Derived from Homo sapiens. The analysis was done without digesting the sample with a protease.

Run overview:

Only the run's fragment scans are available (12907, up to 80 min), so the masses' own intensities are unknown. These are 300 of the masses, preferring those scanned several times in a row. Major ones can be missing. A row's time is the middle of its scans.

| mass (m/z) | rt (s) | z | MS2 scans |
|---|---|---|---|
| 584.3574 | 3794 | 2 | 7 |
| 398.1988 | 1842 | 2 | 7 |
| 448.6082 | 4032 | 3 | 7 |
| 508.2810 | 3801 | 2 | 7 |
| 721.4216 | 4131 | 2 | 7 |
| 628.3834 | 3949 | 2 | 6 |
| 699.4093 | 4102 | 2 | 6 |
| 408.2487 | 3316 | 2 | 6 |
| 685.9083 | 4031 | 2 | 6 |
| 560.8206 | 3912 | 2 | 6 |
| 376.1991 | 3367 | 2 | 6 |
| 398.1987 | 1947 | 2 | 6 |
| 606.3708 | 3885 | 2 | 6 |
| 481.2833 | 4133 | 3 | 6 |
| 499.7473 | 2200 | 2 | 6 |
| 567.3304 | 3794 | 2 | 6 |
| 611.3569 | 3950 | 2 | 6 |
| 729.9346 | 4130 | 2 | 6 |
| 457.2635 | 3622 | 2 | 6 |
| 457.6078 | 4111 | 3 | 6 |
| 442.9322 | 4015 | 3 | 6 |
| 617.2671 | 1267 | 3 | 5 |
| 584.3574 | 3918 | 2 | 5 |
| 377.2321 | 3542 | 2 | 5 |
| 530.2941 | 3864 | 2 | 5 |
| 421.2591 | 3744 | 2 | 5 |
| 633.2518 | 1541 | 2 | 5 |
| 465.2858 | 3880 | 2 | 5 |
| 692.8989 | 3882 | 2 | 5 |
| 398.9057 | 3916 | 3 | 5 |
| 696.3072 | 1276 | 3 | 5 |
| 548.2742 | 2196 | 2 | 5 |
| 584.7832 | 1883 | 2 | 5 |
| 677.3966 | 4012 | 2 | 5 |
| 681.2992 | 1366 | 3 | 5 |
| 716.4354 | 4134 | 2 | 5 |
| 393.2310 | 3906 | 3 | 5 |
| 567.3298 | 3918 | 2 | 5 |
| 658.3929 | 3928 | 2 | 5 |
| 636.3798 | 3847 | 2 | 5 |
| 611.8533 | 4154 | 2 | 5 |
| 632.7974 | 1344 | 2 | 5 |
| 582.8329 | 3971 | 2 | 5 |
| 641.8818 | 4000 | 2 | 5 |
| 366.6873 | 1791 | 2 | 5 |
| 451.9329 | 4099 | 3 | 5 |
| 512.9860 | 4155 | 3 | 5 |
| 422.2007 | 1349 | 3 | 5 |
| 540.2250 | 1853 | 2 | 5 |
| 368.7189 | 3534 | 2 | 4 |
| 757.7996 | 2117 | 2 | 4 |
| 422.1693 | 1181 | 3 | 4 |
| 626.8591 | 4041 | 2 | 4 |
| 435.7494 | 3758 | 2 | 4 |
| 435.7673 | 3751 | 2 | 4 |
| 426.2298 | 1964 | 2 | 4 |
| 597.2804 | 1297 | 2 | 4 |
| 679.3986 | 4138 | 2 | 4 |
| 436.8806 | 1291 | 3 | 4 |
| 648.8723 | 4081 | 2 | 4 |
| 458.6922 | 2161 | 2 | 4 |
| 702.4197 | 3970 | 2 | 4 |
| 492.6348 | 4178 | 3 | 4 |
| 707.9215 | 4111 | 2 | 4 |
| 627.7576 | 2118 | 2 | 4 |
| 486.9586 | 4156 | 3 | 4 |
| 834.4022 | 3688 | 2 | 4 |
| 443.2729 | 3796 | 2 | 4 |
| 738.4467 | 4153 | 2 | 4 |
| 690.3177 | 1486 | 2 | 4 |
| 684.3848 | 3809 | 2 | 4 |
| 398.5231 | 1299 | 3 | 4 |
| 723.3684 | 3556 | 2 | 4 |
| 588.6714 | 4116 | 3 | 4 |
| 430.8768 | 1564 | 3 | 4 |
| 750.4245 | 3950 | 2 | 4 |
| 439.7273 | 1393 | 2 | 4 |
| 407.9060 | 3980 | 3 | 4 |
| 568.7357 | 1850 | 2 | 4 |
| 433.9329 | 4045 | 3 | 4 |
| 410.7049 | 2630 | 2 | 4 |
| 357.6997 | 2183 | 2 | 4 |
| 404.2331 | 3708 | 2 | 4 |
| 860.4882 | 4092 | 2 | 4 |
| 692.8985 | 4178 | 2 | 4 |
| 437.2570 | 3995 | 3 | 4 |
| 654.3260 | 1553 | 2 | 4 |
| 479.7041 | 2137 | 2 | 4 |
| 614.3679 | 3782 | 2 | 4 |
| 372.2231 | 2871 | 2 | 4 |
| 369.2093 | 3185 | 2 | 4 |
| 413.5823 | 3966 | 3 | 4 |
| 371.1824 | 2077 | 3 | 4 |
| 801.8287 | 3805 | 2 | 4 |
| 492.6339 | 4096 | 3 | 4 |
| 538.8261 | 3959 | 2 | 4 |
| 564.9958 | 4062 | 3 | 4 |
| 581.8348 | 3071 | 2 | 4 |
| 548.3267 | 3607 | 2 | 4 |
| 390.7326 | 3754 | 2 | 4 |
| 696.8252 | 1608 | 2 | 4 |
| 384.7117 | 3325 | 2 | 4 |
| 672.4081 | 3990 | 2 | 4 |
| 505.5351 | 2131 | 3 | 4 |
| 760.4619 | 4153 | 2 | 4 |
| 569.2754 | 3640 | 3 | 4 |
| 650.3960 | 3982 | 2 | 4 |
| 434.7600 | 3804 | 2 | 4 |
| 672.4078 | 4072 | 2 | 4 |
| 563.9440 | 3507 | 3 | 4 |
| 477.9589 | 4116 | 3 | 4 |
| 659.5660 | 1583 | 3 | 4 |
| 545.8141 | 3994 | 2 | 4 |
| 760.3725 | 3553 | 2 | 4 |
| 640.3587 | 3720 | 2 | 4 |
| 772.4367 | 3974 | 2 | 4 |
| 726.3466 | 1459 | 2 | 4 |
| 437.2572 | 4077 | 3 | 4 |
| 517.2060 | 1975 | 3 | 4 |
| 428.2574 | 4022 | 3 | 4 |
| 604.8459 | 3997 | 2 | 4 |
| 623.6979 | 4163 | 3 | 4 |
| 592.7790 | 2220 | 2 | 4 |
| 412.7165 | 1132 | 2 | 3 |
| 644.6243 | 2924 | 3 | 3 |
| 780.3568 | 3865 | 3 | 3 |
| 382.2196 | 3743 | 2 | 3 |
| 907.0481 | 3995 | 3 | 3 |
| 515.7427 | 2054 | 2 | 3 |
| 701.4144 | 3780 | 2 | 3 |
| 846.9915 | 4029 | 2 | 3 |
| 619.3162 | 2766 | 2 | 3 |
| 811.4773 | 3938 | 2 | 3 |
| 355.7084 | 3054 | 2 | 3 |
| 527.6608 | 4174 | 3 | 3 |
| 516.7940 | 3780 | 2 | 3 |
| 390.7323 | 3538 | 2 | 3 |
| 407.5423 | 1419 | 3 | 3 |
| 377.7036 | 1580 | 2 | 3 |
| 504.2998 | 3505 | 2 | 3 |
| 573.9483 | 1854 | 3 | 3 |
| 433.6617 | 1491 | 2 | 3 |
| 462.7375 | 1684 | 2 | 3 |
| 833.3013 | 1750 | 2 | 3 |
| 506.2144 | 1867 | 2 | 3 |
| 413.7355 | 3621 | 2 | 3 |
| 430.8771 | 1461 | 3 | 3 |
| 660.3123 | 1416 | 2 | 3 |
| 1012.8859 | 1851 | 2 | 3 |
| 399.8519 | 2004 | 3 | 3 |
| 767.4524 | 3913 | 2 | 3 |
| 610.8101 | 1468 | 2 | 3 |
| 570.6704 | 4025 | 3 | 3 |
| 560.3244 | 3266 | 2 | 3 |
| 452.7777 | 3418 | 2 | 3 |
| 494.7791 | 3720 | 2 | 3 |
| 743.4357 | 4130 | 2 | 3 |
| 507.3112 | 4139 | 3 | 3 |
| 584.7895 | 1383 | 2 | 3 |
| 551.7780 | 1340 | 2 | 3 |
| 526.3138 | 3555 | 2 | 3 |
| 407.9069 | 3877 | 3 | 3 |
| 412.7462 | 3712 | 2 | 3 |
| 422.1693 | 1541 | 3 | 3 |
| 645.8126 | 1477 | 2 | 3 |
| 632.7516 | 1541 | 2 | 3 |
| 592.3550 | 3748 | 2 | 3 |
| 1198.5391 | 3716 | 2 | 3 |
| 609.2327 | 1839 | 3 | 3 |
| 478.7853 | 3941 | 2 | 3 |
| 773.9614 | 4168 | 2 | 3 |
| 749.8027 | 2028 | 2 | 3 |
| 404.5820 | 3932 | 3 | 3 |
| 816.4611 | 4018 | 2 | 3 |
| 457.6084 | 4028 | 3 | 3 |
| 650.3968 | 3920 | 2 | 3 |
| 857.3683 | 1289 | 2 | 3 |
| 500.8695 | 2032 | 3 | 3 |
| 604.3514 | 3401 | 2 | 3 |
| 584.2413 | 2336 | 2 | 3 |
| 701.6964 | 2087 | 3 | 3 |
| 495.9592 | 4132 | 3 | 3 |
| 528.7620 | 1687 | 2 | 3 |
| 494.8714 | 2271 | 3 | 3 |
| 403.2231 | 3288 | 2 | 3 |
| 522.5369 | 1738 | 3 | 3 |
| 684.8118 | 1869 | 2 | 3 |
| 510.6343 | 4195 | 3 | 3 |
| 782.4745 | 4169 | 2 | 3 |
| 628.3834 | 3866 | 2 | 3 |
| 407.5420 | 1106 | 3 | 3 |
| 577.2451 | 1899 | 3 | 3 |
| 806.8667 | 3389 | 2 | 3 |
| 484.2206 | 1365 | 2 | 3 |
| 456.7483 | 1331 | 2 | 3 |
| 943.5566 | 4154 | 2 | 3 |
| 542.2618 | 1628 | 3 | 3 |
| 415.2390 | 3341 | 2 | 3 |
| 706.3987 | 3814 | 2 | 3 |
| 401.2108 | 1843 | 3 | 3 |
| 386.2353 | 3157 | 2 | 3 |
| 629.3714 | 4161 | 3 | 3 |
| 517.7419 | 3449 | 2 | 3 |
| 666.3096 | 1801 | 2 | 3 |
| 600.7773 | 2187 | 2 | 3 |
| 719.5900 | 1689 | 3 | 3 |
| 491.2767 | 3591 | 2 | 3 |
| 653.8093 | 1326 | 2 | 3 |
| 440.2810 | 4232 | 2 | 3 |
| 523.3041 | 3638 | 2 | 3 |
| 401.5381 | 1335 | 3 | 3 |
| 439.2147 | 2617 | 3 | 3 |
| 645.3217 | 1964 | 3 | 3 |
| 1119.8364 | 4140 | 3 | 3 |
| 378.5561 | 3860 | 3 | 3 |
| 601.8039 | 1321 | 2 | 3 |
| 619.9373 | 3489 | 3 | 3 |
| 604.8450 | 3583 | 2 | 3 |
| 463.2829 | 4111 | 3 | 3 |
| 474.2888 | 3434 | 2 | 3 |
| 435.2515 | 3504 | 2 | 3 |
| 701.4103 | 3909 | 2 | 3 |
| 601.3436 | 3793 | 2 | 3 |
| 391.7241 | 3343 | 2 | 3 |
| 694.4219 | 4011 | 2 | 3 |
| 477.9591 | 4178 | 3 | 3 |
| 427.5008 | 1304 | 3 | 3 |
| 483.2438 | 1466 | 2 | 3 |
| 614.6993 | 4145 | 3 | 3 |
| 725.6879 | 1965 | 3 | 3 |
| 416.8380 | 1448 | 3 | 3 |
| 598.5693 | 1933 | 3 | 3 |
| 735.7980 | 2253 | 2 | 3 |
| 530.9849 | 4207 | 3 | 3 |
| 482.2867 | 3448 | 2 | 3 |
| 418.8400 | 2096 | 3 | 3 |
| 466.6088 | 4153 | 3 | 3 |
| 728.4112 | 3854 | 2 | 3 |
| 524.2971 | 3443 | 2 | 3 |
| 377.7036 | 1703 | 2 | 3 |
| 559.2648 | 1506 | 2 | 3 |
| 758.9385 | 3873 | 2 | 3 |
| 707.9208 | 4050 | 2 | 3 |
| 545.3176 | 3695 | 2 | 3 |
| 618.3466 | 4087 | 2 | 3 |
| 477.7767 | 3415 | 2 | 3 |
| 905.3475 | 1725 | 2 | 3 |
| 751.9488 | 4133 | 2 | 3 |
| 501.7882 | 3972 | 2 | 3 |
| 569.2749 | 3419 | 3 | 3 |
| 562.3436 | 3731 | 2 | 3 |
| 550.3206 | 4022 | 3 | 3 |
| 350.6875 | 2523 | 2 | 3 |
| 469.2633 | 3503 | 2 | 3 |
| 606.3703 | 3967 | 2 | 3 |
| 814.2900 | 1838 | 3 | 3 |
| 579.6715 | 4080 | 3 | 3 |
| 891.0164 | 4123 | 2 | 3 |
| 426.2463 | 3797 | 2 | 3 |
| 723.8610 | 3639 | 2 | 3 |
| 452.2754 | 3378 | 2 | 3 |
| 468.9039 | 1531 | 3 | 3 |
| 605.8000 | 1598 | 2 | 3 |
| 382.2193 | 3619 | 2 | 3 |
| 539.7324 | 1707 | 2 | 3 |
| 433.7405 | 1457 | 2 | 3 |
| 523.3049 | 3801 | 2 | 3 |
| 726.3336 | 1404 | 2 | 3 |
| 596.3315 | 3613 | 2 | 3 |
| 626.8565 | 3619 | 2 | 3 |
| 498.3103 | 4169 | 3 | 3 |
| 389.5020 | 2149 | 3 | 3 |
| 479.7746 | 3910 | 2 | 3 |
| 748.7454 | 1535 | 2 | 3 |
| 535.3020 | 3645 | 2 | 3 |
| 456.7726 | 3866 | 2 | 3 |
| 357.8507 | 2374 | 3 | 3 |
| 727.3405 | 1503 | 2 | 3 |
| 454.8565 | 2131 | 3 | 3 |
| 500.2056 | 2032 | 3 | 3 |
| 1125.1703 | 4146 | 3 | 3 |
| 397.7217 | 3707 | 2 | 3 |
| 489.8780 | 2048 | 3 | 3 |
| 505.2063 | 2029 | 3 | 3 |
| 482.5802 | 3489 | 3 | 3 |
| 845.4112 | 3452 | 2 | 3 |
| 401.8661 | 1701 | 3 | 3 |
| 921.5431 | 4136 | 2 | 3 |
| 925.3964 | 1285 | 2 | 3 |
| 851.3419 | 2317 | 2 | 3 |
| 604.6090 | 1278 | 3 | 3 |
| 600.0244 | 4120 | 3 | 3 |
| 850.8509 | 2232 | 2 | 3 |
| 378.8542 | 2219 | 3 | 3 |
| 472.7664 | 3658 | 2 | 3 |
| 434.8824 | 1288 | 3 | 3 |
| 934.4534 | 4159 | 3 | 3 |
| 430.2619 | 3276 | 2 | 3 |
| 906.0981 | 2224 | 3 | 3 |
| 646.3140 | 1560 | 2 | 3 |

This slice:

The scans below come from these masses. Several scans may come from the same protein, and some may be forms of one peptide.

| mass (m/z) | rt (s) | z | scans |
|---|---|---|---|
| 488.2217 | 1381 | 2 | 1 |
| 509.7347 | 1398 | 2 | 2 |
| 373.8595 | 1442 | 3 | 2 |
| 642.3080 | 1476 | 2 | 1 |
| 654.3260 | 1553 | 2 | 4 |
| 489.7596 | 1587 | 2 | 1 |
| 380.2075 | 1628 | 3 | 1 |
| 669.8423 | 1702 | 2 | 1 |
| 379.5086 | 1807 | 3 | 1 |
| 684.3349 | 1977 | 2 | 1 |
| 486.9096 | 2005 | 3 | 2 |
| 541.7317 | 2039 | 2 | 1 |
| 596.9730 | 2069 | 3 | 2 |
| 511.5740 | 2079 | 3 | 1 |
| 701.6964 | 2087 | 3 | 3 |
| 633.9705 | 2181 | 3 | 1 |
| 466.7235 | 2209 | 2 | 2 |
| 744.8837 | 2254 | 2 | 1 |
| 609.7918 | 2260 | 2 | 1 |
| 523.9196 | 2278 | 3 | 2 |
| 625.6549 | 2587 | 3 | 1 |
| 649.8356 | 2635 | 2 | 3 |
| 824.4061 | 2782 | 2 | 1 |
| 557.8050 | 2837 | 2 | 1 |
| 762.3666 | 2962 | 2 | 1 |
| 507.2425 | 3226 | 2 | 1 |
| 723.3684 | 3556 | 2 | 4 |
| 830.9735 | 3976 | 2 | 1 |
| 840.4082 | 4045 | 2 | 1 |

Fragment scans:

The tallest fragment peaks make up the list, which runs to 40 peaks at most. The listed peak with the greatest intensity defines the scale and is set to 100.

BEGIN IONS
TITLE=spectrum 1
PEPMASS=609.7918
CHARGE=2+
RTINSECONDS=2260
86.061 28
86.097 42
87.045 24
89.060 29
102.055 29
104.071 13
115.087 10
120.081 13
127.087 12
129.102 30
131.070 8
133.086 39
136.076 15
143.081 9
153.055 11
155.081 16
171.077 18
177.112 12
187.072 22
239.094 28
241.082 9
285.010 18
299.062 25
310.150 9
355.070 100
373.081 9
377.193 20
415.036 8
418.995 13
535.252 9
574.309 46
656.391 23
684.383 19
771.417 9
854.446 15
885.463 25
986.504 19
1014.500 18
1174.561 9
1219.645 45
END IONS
Hits: {"YGRPPISNEEG": "strong, 95%"}
Matched peaks:
377.193,b3+
684.383,b6+
771.417,b7+
885.463,b8+
1014.500,b9+
187.072,y2-H2O+
656.391,a6+
986.504,a9+
86.097,imm(L/I)
102.055,imm(E)
136.076,imm(Y)

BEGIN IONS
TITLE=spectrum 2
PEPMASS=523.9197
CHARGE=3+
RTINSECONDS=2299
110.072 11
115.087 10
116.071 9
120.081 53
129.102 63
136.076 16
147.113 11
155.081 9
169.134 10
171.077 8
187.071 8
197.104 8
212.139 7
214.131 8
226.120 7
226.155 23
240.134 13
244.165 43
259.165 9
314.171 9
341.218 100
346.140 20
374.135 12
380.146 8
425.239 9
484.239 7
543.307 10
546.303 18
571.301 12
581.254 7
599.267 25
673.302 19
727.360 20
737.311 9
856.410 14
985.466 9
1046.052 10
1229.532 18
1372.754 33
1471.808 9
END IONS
Hits: {"[-17.0265]-QDFEKPKEEDPPK": "very strong, 99%"}
Matched peaks:
147.113,y1+
244.165,y2+
341.218,y3+
374.135,b3+
985.466,b8+
1229.532,b10+
129.102,y1-H2O+
226.155,y2-H2O+
346.140,a3+
484.239,internal PKEE
599.267,internal PKEED
120.081,imm(F)

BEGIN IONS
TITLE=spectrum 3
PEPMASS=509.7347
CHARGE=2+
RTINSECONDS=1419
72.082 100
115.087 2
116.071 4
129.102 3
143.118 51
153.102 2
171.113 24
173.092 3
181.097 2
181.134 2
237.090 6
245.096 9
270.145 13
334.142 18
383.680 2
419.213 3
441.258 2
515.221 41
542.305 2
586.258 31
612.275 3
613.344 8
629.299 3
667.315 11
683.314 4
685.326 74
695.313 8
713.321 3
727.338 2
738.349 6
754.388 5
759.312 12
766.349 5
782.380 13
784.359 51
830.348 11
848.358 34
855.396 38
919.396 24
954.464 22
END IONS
Hits: {"VAGGREDPM[+15.9949]A": "very strong, 99%"}
Matched peaks:
237.090,y2+
334.142,y3+
848.358,y8+
919.396,y9+
171.113,b2+
441.258,b5+
685.326,b7+
782.380,b8+
173.092,y2-CH4SO+
270.145,y3-CH4SO+
727.338,y7-CH4SO+
784.359,y8-CH4SO+
830.348,y8-H2O+
855.396,y9-CH4SO+
153.102,b2-H2O+
667.315,b7-H2O+
143.118,a2+
754.388,a8+
245.096,internal PM[+15.9949]
72.082,imm(V)

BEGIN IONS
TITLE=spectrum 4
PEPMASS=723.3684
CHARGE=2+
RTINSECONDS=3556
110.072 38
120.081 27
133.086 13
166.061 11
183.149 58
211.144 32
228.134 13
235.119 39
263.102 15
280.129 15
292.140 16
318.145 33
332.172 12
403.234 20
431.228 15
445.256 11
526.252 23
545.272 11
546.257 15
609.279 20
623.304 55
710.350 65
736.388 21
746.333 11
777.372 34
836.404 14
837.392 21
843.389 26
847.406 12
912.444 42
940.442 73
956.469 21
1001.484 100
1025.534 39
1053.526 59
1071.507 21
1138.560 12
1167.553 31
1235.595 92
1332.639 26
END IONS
Hits: {"LPPHPGHPGYINF": "very strong, 99%"}
Matched peaks:
280.129,y2+
710.350,y6+
847.406,y7+
1001.484,y9+
1235.595,y11+
1332.639,y12+
211.144,b2+
445.256,b4+
736.388,b7+
1053.526,b10+
263.102,y2-NH3+
183.149,a2+
1025.534,a10+
228.134,internal IN
235.119,internal PH
292.140,internal HPG
318.145,internal PGY
332.172,internal PPH
431.228,internal PGYI
526.252,internal PHPGH
545.272,internal PGYIN
609.279,internal PGHPGY
623.304,internal PPHPGH
110.072,imm(H)
120.081,imm(F)

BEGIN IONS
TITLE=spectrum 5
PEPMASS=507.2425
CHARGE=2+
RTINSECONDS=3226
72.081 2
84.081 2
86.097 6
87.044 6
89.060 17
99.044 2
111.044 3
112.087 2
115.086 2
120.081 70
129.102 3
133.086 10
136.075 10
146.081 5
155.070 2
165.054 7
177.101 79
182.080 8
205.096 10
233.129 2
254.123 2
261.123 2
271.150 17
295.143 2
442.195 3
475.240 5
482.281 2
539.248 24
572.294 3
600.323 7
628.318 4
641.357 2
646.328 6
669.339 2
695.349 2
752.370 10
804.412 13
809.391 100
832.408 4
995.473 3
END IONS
Hits: {"GFGGRPPYY": "strong, 90%"}
Matched peaks:
182.080,y1+
442.195,y3+
539.248,y4+
695.349,y5+
752.370,y6+
809.391,y7+
205.096,b2+
475.240,b5+
572.294,b6+
669.339,b7+
832.408,b8+
177.101,a2+
641.357,a7+
804.412,a8+
233.129,internal PY-CO
261.123,internal PY
271.150,internal GGR
112.087,imm(R-NH3)
120.081,imm(F)
136.075,imm(Y)

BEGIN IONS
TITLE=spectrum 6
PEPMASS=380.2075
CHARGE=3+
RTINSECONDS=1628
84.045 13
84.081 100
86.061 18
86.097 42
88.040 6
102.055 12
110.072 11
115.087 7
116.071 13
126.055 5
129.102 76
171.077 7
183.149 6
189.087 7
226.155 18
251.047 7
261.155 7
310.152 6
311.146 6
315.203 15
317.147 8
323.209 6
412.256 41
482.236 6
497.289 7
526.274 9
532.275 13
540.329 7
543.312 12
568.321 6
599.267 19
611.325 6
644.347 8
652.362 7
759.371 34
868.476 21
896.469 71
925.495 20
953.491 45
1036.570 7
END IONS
Hits: {"KPKEEDPPKA": "strong, 90%"}
Matched peaks:
315.203,y3+
412.256,y4+
226.155,b2+
896.469,y8-NH3+
84.045,imm(E-H2O)
84.081,imm(K-NH3)
88.040,imm(D)
102.055,imm(E)

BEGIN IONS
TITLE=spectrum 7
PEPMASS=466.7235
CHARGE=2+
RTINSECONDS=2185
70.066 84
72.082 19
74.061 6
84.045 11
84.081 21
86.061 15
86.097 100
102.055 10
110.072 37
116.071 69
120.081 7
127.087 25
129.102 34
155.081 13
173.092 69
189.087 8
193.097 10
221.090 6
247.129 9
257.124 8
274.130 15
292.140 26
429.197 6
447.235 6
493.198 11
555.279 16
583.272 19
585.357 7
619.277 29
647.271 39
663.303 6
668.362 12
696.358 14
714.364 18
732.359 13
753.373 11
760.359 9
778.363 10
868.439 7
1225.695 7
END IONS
Hits: {"GPHM[+15.9949]AHLGP": "very strong, 99%"}
Matched peaks:
116.071,y1+
173.092,y2+
778.363,y7+
155.081,b2+
292.140,b3+
647.271,b6+
760.359,b7+
714.364,y7-CH4SO+
274.130,b3-H2O+
583.272,b6-CH4SO+
696.358,b7-CH4SO+
753.373,b8-CH4SO+
127.087,a2+
619.277,a6+
732.359,a7+
493.198,internal HM[+15.9949]AH
70.066,imm(P)
86.097,imm(L/I)
110.072,imm(H)

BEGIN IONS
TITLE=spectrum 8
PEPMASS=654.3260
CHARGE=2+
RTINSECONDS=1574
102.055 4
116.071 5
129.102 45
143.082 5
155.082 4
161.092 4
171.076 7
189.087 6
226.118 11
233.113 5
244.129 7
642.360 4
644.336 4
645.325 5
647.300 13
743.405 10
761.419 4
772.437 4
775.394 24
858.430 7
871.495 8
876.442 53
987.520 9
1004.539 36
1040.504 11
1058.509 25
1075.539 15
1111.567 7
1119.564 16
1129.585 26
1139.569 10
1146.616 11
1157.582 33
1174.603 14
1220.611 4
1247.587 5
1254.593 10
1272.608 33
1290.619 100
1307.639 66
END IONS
Hits: {"STDKTKREEVD": "very strong, 99%"}
Matched peaks:
233.113,y2+
647.300,y5+
775.394,y6+
876.442,y7+
1004.539,y8+
1119.564,y9+
1220.611,y10+
189.087,b2+
1075.539,b9+
1174.603,b10+
858.430,y7-H2O+
171.076,b2-H2O+
1058.509,b9-NH3+
1157.582,b10-NH3+
161.092,a2+
1146.616,a10+
645.325,p-H2O++
1307.639,p+
244.129,internal DK
102.055,imm(E)

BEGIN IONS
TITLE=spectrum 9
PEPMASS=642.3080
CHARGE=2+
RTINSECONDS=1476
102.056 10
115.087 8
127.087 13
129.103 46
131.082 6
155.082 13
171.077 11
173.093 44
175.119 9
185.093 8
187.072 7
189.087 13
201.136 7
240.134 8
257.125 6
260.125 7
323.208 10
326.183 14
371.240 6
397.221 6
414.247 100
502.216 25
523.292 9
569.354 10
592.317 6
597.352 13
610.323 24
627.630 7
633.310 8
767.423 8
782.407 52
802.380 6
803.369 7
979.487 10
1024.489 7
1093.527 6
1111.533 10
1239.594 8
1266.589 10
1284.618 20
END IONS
Hits: {"KEEDPPKAESPG": "strong, 90%"}
Matched peaks:
173.093,y2+
260.125,y3+
782.407,y8+
502.216,b4+
1024.489,b9+
1111.533,b10+
155.082,y2-H2O+
240.134,b2-H2O+
1093.527,b10-H2O+
633.310,p-H2O++
323.208,internal PPK
523.292,internal PPKAE
610.323,internal PPKAES
102.056,imm(E)

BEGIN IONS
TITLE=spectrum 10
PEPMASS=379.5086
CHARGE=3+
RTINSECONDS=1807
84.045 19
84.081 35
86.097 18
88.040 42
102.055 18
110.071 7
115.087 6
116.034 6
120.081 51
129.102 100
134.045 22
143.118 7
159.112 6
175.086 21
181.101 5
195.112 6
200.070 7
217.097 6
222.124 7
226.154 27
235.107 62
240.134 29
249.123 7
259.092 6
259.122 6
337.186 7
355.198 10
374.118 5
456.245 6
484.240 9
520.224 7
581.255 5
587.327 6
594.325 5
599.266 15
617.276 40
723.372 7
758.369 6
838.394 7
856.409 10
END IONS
Hits: {"DFEKPKEED": "strong, 90%"}
Matched peaks:
134.045,y1+
520.224,b4+
617.276,b5+
116.034,y1-H2O+
374.118,y3-H2O+
599.266,b5-H2O+
856.409,b7-H2O+
88.040,a1+
235.107,a2+
337.186,internal EKP-H2O
355.198,internal EKP
484.240,internal PKEE
84.045,imm(E-H2O)
84.081,imm(K-NH3)
102.055,imm(E)
120.081,imm(F)

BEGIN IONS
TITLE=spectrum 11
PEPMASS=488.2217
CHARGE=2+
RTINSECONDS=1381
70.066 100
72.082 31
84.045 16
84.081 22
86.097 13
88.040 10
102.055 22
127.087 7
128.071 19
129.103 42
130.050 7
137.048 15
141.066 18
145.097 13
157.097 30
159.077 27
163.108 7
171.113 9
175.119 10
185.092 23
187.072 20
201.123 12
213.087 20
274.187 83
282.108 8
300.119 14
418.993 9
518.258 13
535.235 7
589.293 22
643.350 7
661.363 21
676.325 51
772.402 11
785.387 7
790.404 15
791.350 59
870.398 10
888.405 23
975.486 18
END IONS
Hits: {"SPDSAEDVR": "very strong, 99%"}
Matched peaks:
175.119,y1+
274.187,y2+
518.258,y4+
589.293,y5+
676.325,y6+
791.350,y7+
888.405,y8+
185.092,b2+
300.119,b3+
870.398,y8-H2O+
282.108,b3-H2O+
157.097,a2+
141.066,internal SA-H2O
159.077,internal SA
213.087,internal PD
70.066,imm(P)
72.082,imm(V)
84.045,imm(E-H2O)
88.040,imm(D)
102.055,imm(E)

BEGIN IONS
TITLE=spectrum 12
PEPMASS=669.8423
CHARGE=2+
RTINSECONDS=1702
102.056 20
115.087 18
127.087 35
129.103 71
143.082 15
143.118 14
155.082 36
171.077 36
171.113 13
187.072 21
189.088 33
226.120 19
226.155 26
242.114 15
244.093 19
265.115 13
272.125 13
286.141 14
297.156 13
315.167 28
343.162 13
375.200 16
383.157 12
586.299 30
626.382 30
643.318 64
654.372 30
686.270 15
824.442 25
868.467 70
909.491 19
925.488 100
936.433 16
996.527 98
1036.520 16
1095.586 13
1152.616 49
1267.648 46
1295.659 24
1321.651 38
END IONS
Hits: {"ADGVAGPKGPAGERG": "very strong, 99%"}
Matched peaks:
586.299,y6+
643.318,y7+
868.467,y9+
925.488,y10+
996.527,y11+
1095.586,y12+
1152.616,y13+
1267.648,y14+
187.072,b2+
244.093,b3+
343.162,b4+
315.167,a4+
127.087,internal GP-CO
143.118,internal VA-CO
155.082,internal GP
171.113,internal VA
226.120,internal AGP
226.155,internal PK
272.125,internal DGV
102.056,imm(E)

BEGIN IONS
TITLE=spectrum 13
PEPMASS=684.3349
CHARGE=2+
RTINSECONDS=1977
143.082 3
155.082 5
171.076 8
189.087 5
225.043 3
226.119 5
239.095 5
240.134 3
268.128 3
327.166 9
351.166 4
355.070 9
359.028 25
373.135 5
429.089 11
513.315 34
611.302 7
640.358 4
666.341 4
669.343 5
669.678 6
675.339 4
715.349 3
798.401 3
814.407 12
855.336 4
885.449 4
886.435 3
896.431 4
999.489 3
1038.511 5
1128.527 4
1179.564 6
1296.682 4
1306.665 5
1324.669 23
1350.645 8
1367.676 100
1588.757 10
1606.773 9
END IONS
Hits: {"[-17.0265]-QKENAGEDPGLAR": "strong, 90%"}
Matched peaks:
513.315,y5+
814.407,y8+
885.449,y9+
999.489,y10+
1128.527,y11+
240.134,b2+
855.336,b8+
351.166,b3-H2O+
1367.676,p+
373.135,internal AGED

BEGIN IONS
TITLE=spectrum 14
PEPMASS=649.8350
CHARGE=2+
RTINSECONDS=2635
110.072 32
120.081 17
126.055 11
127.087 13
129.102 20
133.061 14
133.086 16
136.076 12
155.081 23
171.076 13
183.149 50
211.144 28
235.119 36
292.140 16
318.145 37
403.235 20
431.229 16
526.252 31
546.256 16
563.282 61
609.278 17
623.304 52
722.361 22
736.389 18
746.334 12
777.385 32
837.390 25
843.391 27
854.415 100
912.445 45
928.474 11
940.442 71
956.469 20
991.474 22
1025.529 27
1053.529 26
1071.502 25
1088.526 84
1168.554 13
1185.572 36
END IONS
Compared with scan 4, this peptide measures about 147.07 Da lighter. Recurring here: scan 4's b2+, b7+ and b10+. Moved by the same mass: scan 4's y2+ to 133.061 (y1+ here), y6+ to 563.282 (y5+ here), y9+ to 854.415 (y8+ here), y11+ to 1088.526 (y10+ here), y12+ to 1185.572 (y11+ here).
Hits: {"LPPHPGHPGYIN": "very strong, 99%"}
Matched peaks:
133.061,y1+
563.282,y5+
854.415,y8+
991.474,y9+
1088.526,y10+
1185.572,y11+
211.144,b2+
736.389,b7+
1053.529,b10+
546.256,y5-NH3+
837.390,y8-NH3+
1071.502,y10-NH3+
1168.554,y11-NH3+
183.149,a2+
1025.529,a10+
127.087,internal PG-CO
155.081,internal PG
235.119,internal PH
292.140,internal HPG
318.145,internal PGY
431.229,internal PGYI
526.252,internal PHPGH
609.278,internal PGHPGY
623.304,internal PPHPGH
110.072,imm(H)
136.076,imm(Y)

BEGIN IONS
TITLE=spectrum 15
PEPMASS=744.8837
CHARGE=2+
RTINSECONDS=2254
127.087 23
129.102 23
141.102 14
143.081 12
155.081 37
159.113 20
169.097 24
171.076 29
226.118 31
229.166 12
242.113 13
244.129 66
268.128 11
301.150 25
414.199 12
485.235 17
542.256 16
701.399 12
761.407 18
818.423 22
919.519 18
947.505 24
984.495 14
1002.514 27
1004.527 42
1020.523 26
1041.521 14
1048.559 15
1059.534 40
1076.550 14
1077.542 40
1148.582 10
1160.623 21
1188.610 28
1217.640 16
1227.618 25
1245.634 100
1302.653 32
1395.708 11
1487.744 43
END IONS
Hits: {"SVGPAGPRGPAGPSGPAG": "very strong, 99%"}
Matched peaks:
301.150,y4+
485.235,y6+
542.256,y7+
1020.523,y12+
1077.542,y13+
1148.582,y14+
1302.653,y16+
244.129,b3+
947.505,b11+
1004.527,b12+
1188.610,b14+
1245.634,b15+
1002.514,y12-H2O+
1059.534,y13-H2O+
169.097,b2-H2O+
226.118,b3-H2O+
761.407,b9-H2O+
1227.618,b15-H2O+
1395.708,b17-H2O+
159.113,a2+
919.519,a11+
1160.623,a14+
1217.640,a15+
127.087,internal GP-CO
155.081,internal GP
242.113,internal GPS

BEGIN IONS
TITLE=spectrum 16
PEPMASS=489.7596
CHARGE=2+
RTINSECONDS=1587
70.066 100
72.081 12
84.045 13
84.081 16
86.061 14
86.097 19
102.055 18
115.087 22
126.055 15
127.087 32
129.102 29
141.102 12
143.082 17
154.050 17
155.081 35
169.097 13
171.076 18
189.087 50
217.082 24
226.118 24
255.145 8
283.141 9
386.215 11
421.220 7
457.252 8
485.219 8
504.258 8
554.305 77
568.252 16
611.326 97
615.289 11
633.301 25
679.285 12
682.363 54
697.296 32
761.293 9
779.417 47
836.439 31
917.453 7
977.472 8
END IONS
Hits: {"AAGPAGPAGPRG": "very strong, 99%"}
Matched peaks:
386.215,y4+
457.252,y5+
554.305,y6+
611.326,y7+
682.363,y8+
779.417,y9+
836.439,y10+
143.082,b2+
504.258,b7-H2O+
115.087,a2+
127.087,internal GP-CO
141.102,internal PA-CO
155.081,internal GP
169.097,internal PA
226.118,internal AGP
283.141,internal GPAG
70.066,imm(P)

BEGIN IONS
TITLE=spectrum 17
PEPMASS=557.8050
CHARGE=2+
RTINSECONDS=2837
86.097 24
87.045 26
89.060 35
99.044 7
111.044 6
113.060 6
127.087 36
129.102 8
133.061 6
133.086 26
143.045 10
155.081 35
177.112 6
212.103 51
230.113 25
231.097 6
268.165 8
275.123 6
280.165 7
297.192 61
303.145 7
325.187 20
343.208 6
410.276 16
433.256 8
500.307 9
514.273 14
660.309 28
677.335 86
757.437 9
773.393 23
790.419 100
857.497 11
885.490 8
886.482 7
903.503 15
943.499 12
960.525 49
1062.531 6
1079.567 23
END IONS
Hits: {"GPGLIYRQPN": "very strong, 99%"}
Matched peaks:
133.061,y1+
230.113,y2+
514.273,y4+
677.335,y5+
790.419,y6+
903.503,y7+
960.525,y8+
155.081,b2+
212.103,b3+
325.187,b4+
757.437,b7+
885.490,b8+
660.309,y5-NH3+
773.393,y6-NH3+
886.482,y7-NH3+
943.499,y8-NH3+
127.087,a2+
297.192,a4+
857.497,a8+
268.165,internal PGL
433.256,internal IYR
86.097,imm(L/I)

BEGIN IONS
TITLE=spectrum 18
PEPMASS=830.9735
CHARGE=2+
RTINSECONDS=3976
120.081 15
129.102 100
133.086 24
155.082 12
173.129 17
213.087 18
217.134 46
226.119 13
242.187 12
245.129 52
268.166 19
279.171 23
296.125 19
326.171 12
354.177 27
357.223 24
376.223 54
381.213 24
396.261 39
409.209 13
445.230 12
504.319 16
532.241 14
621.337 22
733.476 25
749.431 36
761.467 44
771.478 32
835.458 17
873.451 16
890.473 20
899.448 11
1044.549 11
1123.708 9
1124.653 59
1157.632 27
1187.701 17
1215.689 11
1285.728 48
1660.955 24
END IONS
Hits: {"[-17.0265]-QPSLKPQQPGLKPFL": "very strong, 99%"}
Matched peaks:
279.171,y2+
376.223,y3+
504.319,y4+
771.478,y7+
1124.653,y10+
296.125,b3+
409.209,b4+
890.473,b8+
1044.549,b10+
1157.632,b11+
1285.728,b12+
873.451,b8-NH3+
381.213,a4+
1660.955,p+
268.166,internal PGL
354.177,internal PQQ
396.261,internal PGLK
621.337,internal PQQPGL
120.081,imm(F)

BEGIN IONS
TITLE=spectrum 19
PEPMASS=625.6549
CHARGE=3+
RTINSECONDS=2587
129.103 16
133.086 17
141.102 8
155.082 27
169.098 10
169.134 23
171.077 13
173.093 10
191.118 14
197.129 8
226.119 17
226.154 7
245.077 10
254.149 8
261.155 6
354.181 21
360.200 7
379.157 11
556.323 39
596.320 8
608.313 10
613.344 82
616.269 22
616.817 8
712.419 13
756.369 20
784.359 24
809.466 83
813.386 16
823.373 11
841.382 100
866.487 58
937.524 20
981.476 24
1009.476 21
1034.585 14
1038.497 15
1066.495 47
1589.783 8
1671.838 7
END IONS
Hits: {"DRGETGPAGPAGPVGPVGARG": "very strong, 99%"}
Matched peaks:
360.200,y4+
556.323,y6+
613.344,y7+
712.419,y8+
809.466,y9+
866.487,y10+
937.524,y11+
1034.585,y12+
616.269,b6+
784.359,b8+
841.382,b9+
1009.476,b11+
1066.495,b12+
596.320,y7-NH3+
823.373,b9-H2O+
756.369,a8+
813.386,a9+
981.476,a11+
1038.497,a12+
141.102,internal PA-CO
155.082,internal GP
169.098,internal PA
169.134,internal PV-CO
197.129,internal PV
226.119,internal GPA
254.149,internal GPV

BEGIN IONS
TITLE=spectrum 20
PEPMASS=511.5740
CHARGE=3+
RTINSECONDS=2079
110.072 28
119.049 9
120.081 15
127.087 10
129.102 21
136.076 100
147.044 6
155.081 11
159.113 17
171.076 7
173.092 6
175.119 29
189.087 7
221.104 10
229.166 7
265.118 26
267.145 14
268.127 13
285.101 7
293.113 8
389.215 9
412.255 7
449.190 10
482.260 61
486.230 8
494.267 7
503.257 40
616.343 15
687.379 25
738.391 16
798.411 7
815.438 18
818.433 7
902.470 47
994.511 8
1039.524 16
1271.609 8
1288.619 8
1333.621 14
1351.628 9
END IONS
Hits: {"YENSHSQAINVDR": "very strong, 99%"}
Matched peaks:
175.119,y1+
389.215,y3+
503.257,y4+
616.343,y5+
687.379,y6+
815.438,y7+
902.470,y8+
1039.524,y9+
293.113,b2+
486.230,y4-NH3+
798.411,y7-NH3+
1351.628,y12-H2O+
265.118,a2+
110.072,imm(H)
136.076,imm(Y)

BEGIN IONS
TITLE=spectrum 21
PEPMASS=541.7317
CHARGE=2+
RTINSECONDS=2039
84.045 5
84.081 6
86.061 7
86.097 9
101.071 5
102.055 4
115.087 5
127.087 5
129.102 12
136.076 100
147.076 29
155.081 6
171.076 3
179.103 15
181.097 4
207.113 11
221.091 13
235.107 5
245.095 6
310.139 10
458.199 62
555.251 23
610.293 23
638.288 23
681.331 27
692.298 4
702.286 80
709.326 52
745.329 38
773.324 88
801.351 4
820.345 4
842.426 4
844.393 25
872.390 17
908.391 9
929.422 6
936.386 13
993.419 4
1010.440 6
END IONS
Hits: {"GREDPM[+15.9949]AYGA": "very strong, 99%"}
Matched peaks:
147.076,y2+
310.139,y3+
458.199,b4+
555.251,b5+
702.286,b6+
773.324,b7+
936.386,b8+
638.288,b6-CH4SO+
709.326,b7-CH4SO+
872.390,b8-CH4SO+
929.422,b9-CH4SO+
745.329,a7+
908.391,a8+
207.113,internal AY-CO
221.091,internal YG
235.107,internal AY
245.095,internal PM[+15.9949]
84.045,imm(E-H2O)
102.055,imm(E)
136.076,imm(Y)

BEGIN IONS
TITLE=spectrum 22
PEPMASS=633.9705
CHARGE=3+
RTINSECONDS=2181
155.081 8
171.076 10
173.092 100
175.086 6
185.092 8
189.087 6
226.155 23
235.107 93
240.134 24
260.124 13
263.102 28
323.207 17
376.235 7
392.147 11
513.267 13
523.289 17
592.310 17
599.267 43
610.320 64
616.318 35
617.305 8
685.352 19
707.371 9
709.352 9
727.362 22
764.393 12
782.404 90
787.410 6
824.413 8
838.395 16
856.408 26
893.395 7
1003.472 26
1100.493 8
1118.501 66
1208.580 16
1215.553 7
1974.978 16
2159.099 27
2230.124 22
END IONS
Relative to scan 9, the neutral mass is about 616.29 Da heavier. Recurring here: that scan's y2+, y3+ and y8+. Moved by the same mass: scan 9's b4+ to 1118.501 (b9+ here).
Hits: {"DFEKPKEEDPPKAESPG": "very strong, 99%"}
Matched peaks:
173.092,y2+
260.124,y3+
685.352,y7+
782.404,y8+
263.102,b2+
392.147,b3+
1003.472,b8+
1118.501,b9+
1215.553,b10+
155.081,y2-H2O+
764.393,y8-H2O+
1100.493,b9-H2O+
235.107,a2+
185.092,internal SP
226.155,internal KP
323.207,internal PPK
513.267,internal PKAES
523.289,internal PPKAE
599.267,internal PKEED
610.320,internal PPKAES

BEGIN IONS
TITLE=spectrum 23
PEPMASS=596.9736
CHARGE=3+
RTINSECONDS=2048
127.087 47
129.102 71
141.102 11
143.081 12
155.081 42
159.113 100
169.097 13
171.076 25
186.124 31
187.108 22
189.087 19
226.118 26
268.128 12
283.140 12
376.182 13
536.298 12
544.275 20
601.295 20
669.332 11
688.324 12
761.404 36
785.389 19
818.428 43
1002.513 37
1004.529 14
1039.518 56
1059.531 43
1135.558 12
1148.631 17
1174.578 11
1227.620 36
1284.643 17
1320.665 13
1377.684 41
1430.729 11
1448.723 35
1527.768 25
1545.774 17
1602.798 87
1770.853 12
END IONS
Compared with scan 15, this peptide measures about 300.15 Da heavier. Shared peaks include scan 15's b12+. Moved by the same mass: scan 15's y4+ to 601.295 (y7+ here), y12+ to 1320.665 (y15+ here), y13+ to 1377.684 (y16+ here), y14+ to 1448.723 (y17+ here), y16+ to 1602.798 (y19+ here).
Hits: {"SVGPAGPRGPAGPSGPAGKDG": "very strong, 99%"}
Matched peaks:
376.182,y4+
544.275,y6+
601.295,y7+
688.324,y8+
1320.665,y15+
1377.684,y16+
1448.723,y17+
1545.774,y18+
1602.798,y19+
187.108,b2+
1004.529,b12+
1527.768,y18-H2O+
169.097,b2-H2O+
226.118,b3-H2O+
761.404,b9-H2O+
1227.620,b15-H2O+
159.113,a2+
127.087,internal GP-CO
155.081,internal GP
186.124,internal GK
283.140,internal GPAG
536.298,internal PAGPRG

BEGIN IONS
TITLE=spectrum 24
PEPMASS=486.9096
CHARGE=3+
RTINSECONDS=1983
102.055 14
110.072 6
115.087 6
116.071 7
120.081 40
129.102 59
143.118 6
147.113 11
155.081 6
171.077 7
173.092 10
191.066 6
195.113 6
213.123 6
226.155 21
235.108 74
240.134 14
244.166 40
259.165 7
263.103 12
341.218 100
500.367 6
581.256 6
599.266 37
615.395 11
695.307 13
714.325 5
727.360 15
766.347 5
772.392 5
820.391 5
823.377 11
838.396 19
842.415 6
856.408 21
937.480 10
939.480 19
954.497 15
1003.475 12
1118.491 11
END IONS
Against scan 22, the neutral mass is about 441.18 Da lighter. The peaks in common include scan 22's b2+, b8+ and b9+. Moved by the same mass: scan 22's y7+ to 244.166 (y2+ here), y8+ to 341.218 (y3+ here).
Hits: {"DFEKPKEEDPPK": "very strong, 99%"}
Matched peaks:
147.113,y1+
244.166,y2+
341.218,y3+
714.325,y6+
939.480,y8+
263.103,b2+
1003.475,b8+
1118.491,b9+
129.102,y1-H2O+
226.155,y2-H2O+
235.108,a2+
195.113,internal PP
599.266,internal PKEED
102.055,imm(E)
120.081,imm(F)

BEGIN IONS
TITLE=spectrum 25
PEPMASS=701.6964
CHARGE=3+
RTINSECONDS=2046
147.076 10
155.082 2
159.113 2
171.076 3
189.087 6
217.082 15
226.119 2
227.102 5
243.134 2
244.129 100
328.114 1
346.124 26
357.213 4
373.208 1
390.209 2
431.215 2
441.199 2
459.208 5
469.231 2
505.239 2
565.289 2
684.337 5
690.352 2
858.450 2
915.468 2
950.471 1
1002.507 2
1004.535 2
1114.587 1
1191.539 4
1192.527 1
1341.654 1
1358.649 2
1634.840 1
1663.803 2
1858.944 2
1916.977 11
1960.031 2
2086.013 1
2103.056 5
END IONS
Relative to scan 23, the neutral mass is about 314.17 Da heavier. Shared peaks include that scan's b12+. Moved by the same mass: that scan's y4+ to 690.352 (y7+ here), y6+ to 858.450 (y9+ here), y7+ to 915.468 (y10+ here), y8+ to 1002.507 (y11+ here), y15+ to 1634.840 (y18+ here).
Hits: {"SVGPAGPRGPAGPSGPAGKDGRTG": "strong, 90%"}
Matched peaks:
390.209,y4+
505.239,y5+
690.352,y7+
858.450,y9+
915.468,y10+
1002.507,y11+
1634.840,y18+
1916.977,y22+
244.129,b3+
469.231,b6+
1004.535,b12+
950.471,y22-NH3++
226.119,b3-H2O+
159.113,a2+
2103.056,p+
155.082,internal GP

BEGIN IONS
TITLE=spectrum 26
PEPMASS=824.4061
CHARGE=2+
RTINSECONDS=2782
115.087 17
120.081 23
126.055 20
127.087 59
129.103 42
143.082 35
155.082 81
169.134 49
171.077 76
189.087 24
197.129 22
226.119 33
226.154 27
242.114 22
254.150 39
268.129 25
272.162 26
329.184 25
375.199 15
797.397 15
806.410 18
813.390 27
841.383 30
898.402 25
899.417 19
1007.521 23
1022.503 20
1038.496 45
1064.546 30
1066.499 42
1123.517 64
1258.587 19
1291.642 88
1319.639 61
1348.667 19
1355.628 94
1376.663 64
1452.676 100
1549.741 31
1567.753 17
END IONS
Hits: {"GDRGETGPAGPAGPVGPVG": "strong, 90%"}
Matched peaks:
272.162,y3+
329.184,y4+
841.383,b9+
898.402,b10+
1066.499,b12+
1123.517,b13+
1319.639,b15+
1376.663,b16+
254.150,y3-H2O+
813.390,a9+
1038.496,a12+
1291.642,a15+
1348.667,a16+
226.119,internal GPA
899.417,b10+ isotope

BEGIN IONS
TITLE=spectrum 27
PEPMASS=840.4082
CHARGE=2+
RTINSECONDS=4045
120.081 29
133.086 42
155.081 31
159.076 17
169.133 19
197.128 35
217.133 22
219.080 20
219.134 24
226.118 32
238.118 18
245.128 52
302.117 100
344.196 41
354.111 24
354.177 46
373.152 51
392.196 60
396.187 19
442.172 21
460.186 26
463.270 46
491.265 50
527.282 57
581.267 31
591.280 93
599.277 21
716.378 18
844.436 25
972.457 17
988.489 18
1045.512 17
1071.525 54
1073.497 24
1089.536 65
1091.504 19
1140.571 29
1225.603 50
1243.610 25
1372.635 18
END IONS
Hits: {"VPFFPQQSGTPGM[+15.9949]ASL": "very strong, 98%"}
Matched peaks:
219.134,y2+
591.280,y6+
197.128,b2+
344.196,b3+
491.265,b4+
716.378,b6+
844.436,b7+
988.489,b9+
1089.536,b10+
1243.610,b12+
527.282,y6-CH4SO+
1071.525,b10-H2O+
1225.603,b12-H2O+
1372.635,b13-H2O+
169.133,a2+
463.270,a4+
155.081,internal PG
159.076,internal GT
217.133,internal PF-CO
219.080,internal M[+15.9949]A
226.118,internal PQ
245.128,internal PF
302.117,internal PGM[+15.9949]
354.177,internal PQQ
373.152,internal PGM[+15.9949]A
392.196,internal PFF
460.186,internal PGM[+15.9949]AS
599.277,internal PQQSGT
120.081,imm(F)

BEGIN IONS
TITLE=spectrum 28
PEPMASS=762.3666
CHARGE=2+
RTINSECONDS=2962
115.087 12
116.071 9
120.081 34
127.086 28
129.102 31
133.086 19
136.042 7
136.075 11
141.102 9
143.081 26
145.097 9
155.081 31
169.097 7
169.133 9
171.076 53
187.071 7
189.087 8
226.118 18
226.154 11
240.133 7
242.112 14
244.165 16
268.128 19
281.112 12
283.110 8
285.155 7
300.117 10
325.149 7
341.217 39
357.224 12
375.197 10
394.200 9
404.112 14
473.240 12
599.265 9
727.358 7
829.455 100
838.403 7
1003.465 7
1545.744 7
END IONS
Hits: unknown

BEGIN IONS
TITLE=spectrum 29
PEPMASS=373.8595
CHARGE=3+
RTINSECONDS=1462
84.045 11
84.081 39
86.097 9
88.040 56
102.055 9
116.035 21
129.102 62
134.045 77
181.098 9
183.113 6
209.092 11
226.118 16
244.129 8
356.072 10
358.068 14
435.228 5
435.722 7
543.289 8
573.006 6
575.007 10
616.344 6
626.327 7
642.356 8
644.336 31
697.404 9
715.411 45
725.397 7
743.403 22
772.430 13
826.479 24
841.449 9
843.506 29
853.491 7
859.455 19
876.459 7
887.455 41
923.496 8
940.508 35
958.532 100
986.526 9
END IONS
Hits: {"DKTKREEVD": "strong, 90%"}
Matched peaks:
134.045,y1+
244.129,b2+
887.455,b7+
986.526,b8+
116.035,y1-H2O+
226.118,b2-H2O+
435.228,b7-H2O++
435.722,b7-NH3++
88.040,a1+
859.455,a7+
958.532,a8+
543.289,internal KREE
84.045,imm(E-H2O)
84.081,imm(K-NH3)
102.055,imm(E)

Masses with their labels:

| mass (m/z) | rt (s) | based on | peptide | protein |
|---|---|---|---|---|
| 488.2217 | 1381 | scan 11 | SPDSAEDVR | AHSG |
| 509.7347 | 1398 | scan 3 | VAGGREDPM[+15.9949]A | AMBN |
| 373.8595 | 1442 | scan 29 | DKTKREEVD | AMELX |
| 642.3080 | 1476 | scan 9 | KEEDPPKAESPG | ENAM |
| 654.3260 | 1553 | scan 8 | STDKTKREEVD | AMELX |
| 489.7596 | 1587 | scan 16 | AAGPAGPAGPRG | COL1A2 |
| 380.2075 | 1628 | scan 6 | KPKEEDPPKA | ENAM |
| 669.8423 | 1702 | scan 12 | ADGVAGPKGPAGERG | COL1A1 |
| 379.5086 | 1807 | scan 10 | DFEKPKEED | ENAM |
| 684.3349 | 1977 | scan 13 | [-17.0265]-QKENAGEDPGLAR | DCD, a contaminant |
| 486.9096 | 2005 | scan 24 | DFEKPKEEDPPK | ENAM |
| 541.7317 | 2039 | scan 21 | GREDPM[+15.9949]AYGA | AMBN |
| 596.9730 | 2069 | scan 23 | SVGPAGPRGPAGPSGPAGKDG | COL1A2 |
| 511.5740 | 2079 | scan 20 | YENSHSQAINVDR | AMELY |
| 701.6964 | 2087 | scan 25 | SVGPAGPRGPAGPSGPAGKDGRTG | COL1A2 |
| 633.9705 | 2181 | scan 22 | DFEKPKEEDPPKAESPG | ENAM |
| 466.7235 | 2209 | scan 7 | GPHM[+15.9949]AHLGP | ENAM |
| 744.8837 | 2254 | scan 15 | SVGPAGPRGPAGPSGPAG | COL1A2 |
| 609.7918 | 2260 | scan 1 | YGRPPISNEEG | ENAM |
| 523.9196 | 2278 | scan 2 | [-17.0265]-QDFEKPKEEDPPK | ENAM |
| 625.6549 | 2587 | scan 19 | DRGETGPAGPAGPVGPVGARG | COL1A1 |
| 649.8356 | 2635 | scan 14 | LPPHPGHPGYIN | AMELX (or a close relative) |
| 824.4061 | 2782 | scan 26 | GDRGETGPAGPAGPVGPVG | COL1A1 |
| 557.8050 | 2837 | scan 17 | GPGLIYRQPN | AHSG |
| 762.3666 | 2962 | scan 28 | unknown | - |
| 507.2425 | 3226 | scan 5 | GFGGRPPYY | ENAM |
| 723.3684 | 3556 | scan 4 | LPPHPGHPGYINF | AMELX (or a close relative) |
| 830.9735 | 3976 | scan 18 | [-17.0265]-QPSLKPQQPGLKPFL | AMBN |
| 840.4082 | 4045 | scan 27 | VPFFPQQSGTPGM[+15.9949]ASL | AMBN |

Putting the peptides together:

- Scans 1, 2, 5, 6, 7, 9, 10, 22 and 24: 9 peptides of Enamelin (ENAM, Q9NRM1). These scans cover residues 68-76, 185-195, 207-215 and 222-239 of its 1142 residues.
- Scans 3, 18, 21 and 27: 4 peptides of Ameloblastin (AMBN, Q9NP70). These scans cover residues 27-42, 113-127 and 265-277 of its 447 residues.
- Scans 4, 8, 14 and 29: 4 peptides of Amelogenin, X isoform (AMELX, Q99217). These scans cover residues 19-31 and 181-191 of its 191 residues. 2 of the peptides could also come from a close relative.
- Scans 11 and 17: 2 peptides of Alpha-2-HS-glycoprotein (AHSG, P02765). These scans cover residues 22-31 and 135-143 of its 367 residues.
- Scans 12, 19 and 26: 3 peptides of Collagen alpha-1(I) chain (COL1A1, P02452). These scans cover residues 498-512 and 1064-1085 of its 1464 residues.
- Scans 15, 16, 23 and 25: 4 peptides of Collagen alpha-2(I) chain (COL1A2, P08123). These scans cover residues 698-709 and 1046-1069 of its 1366 residues.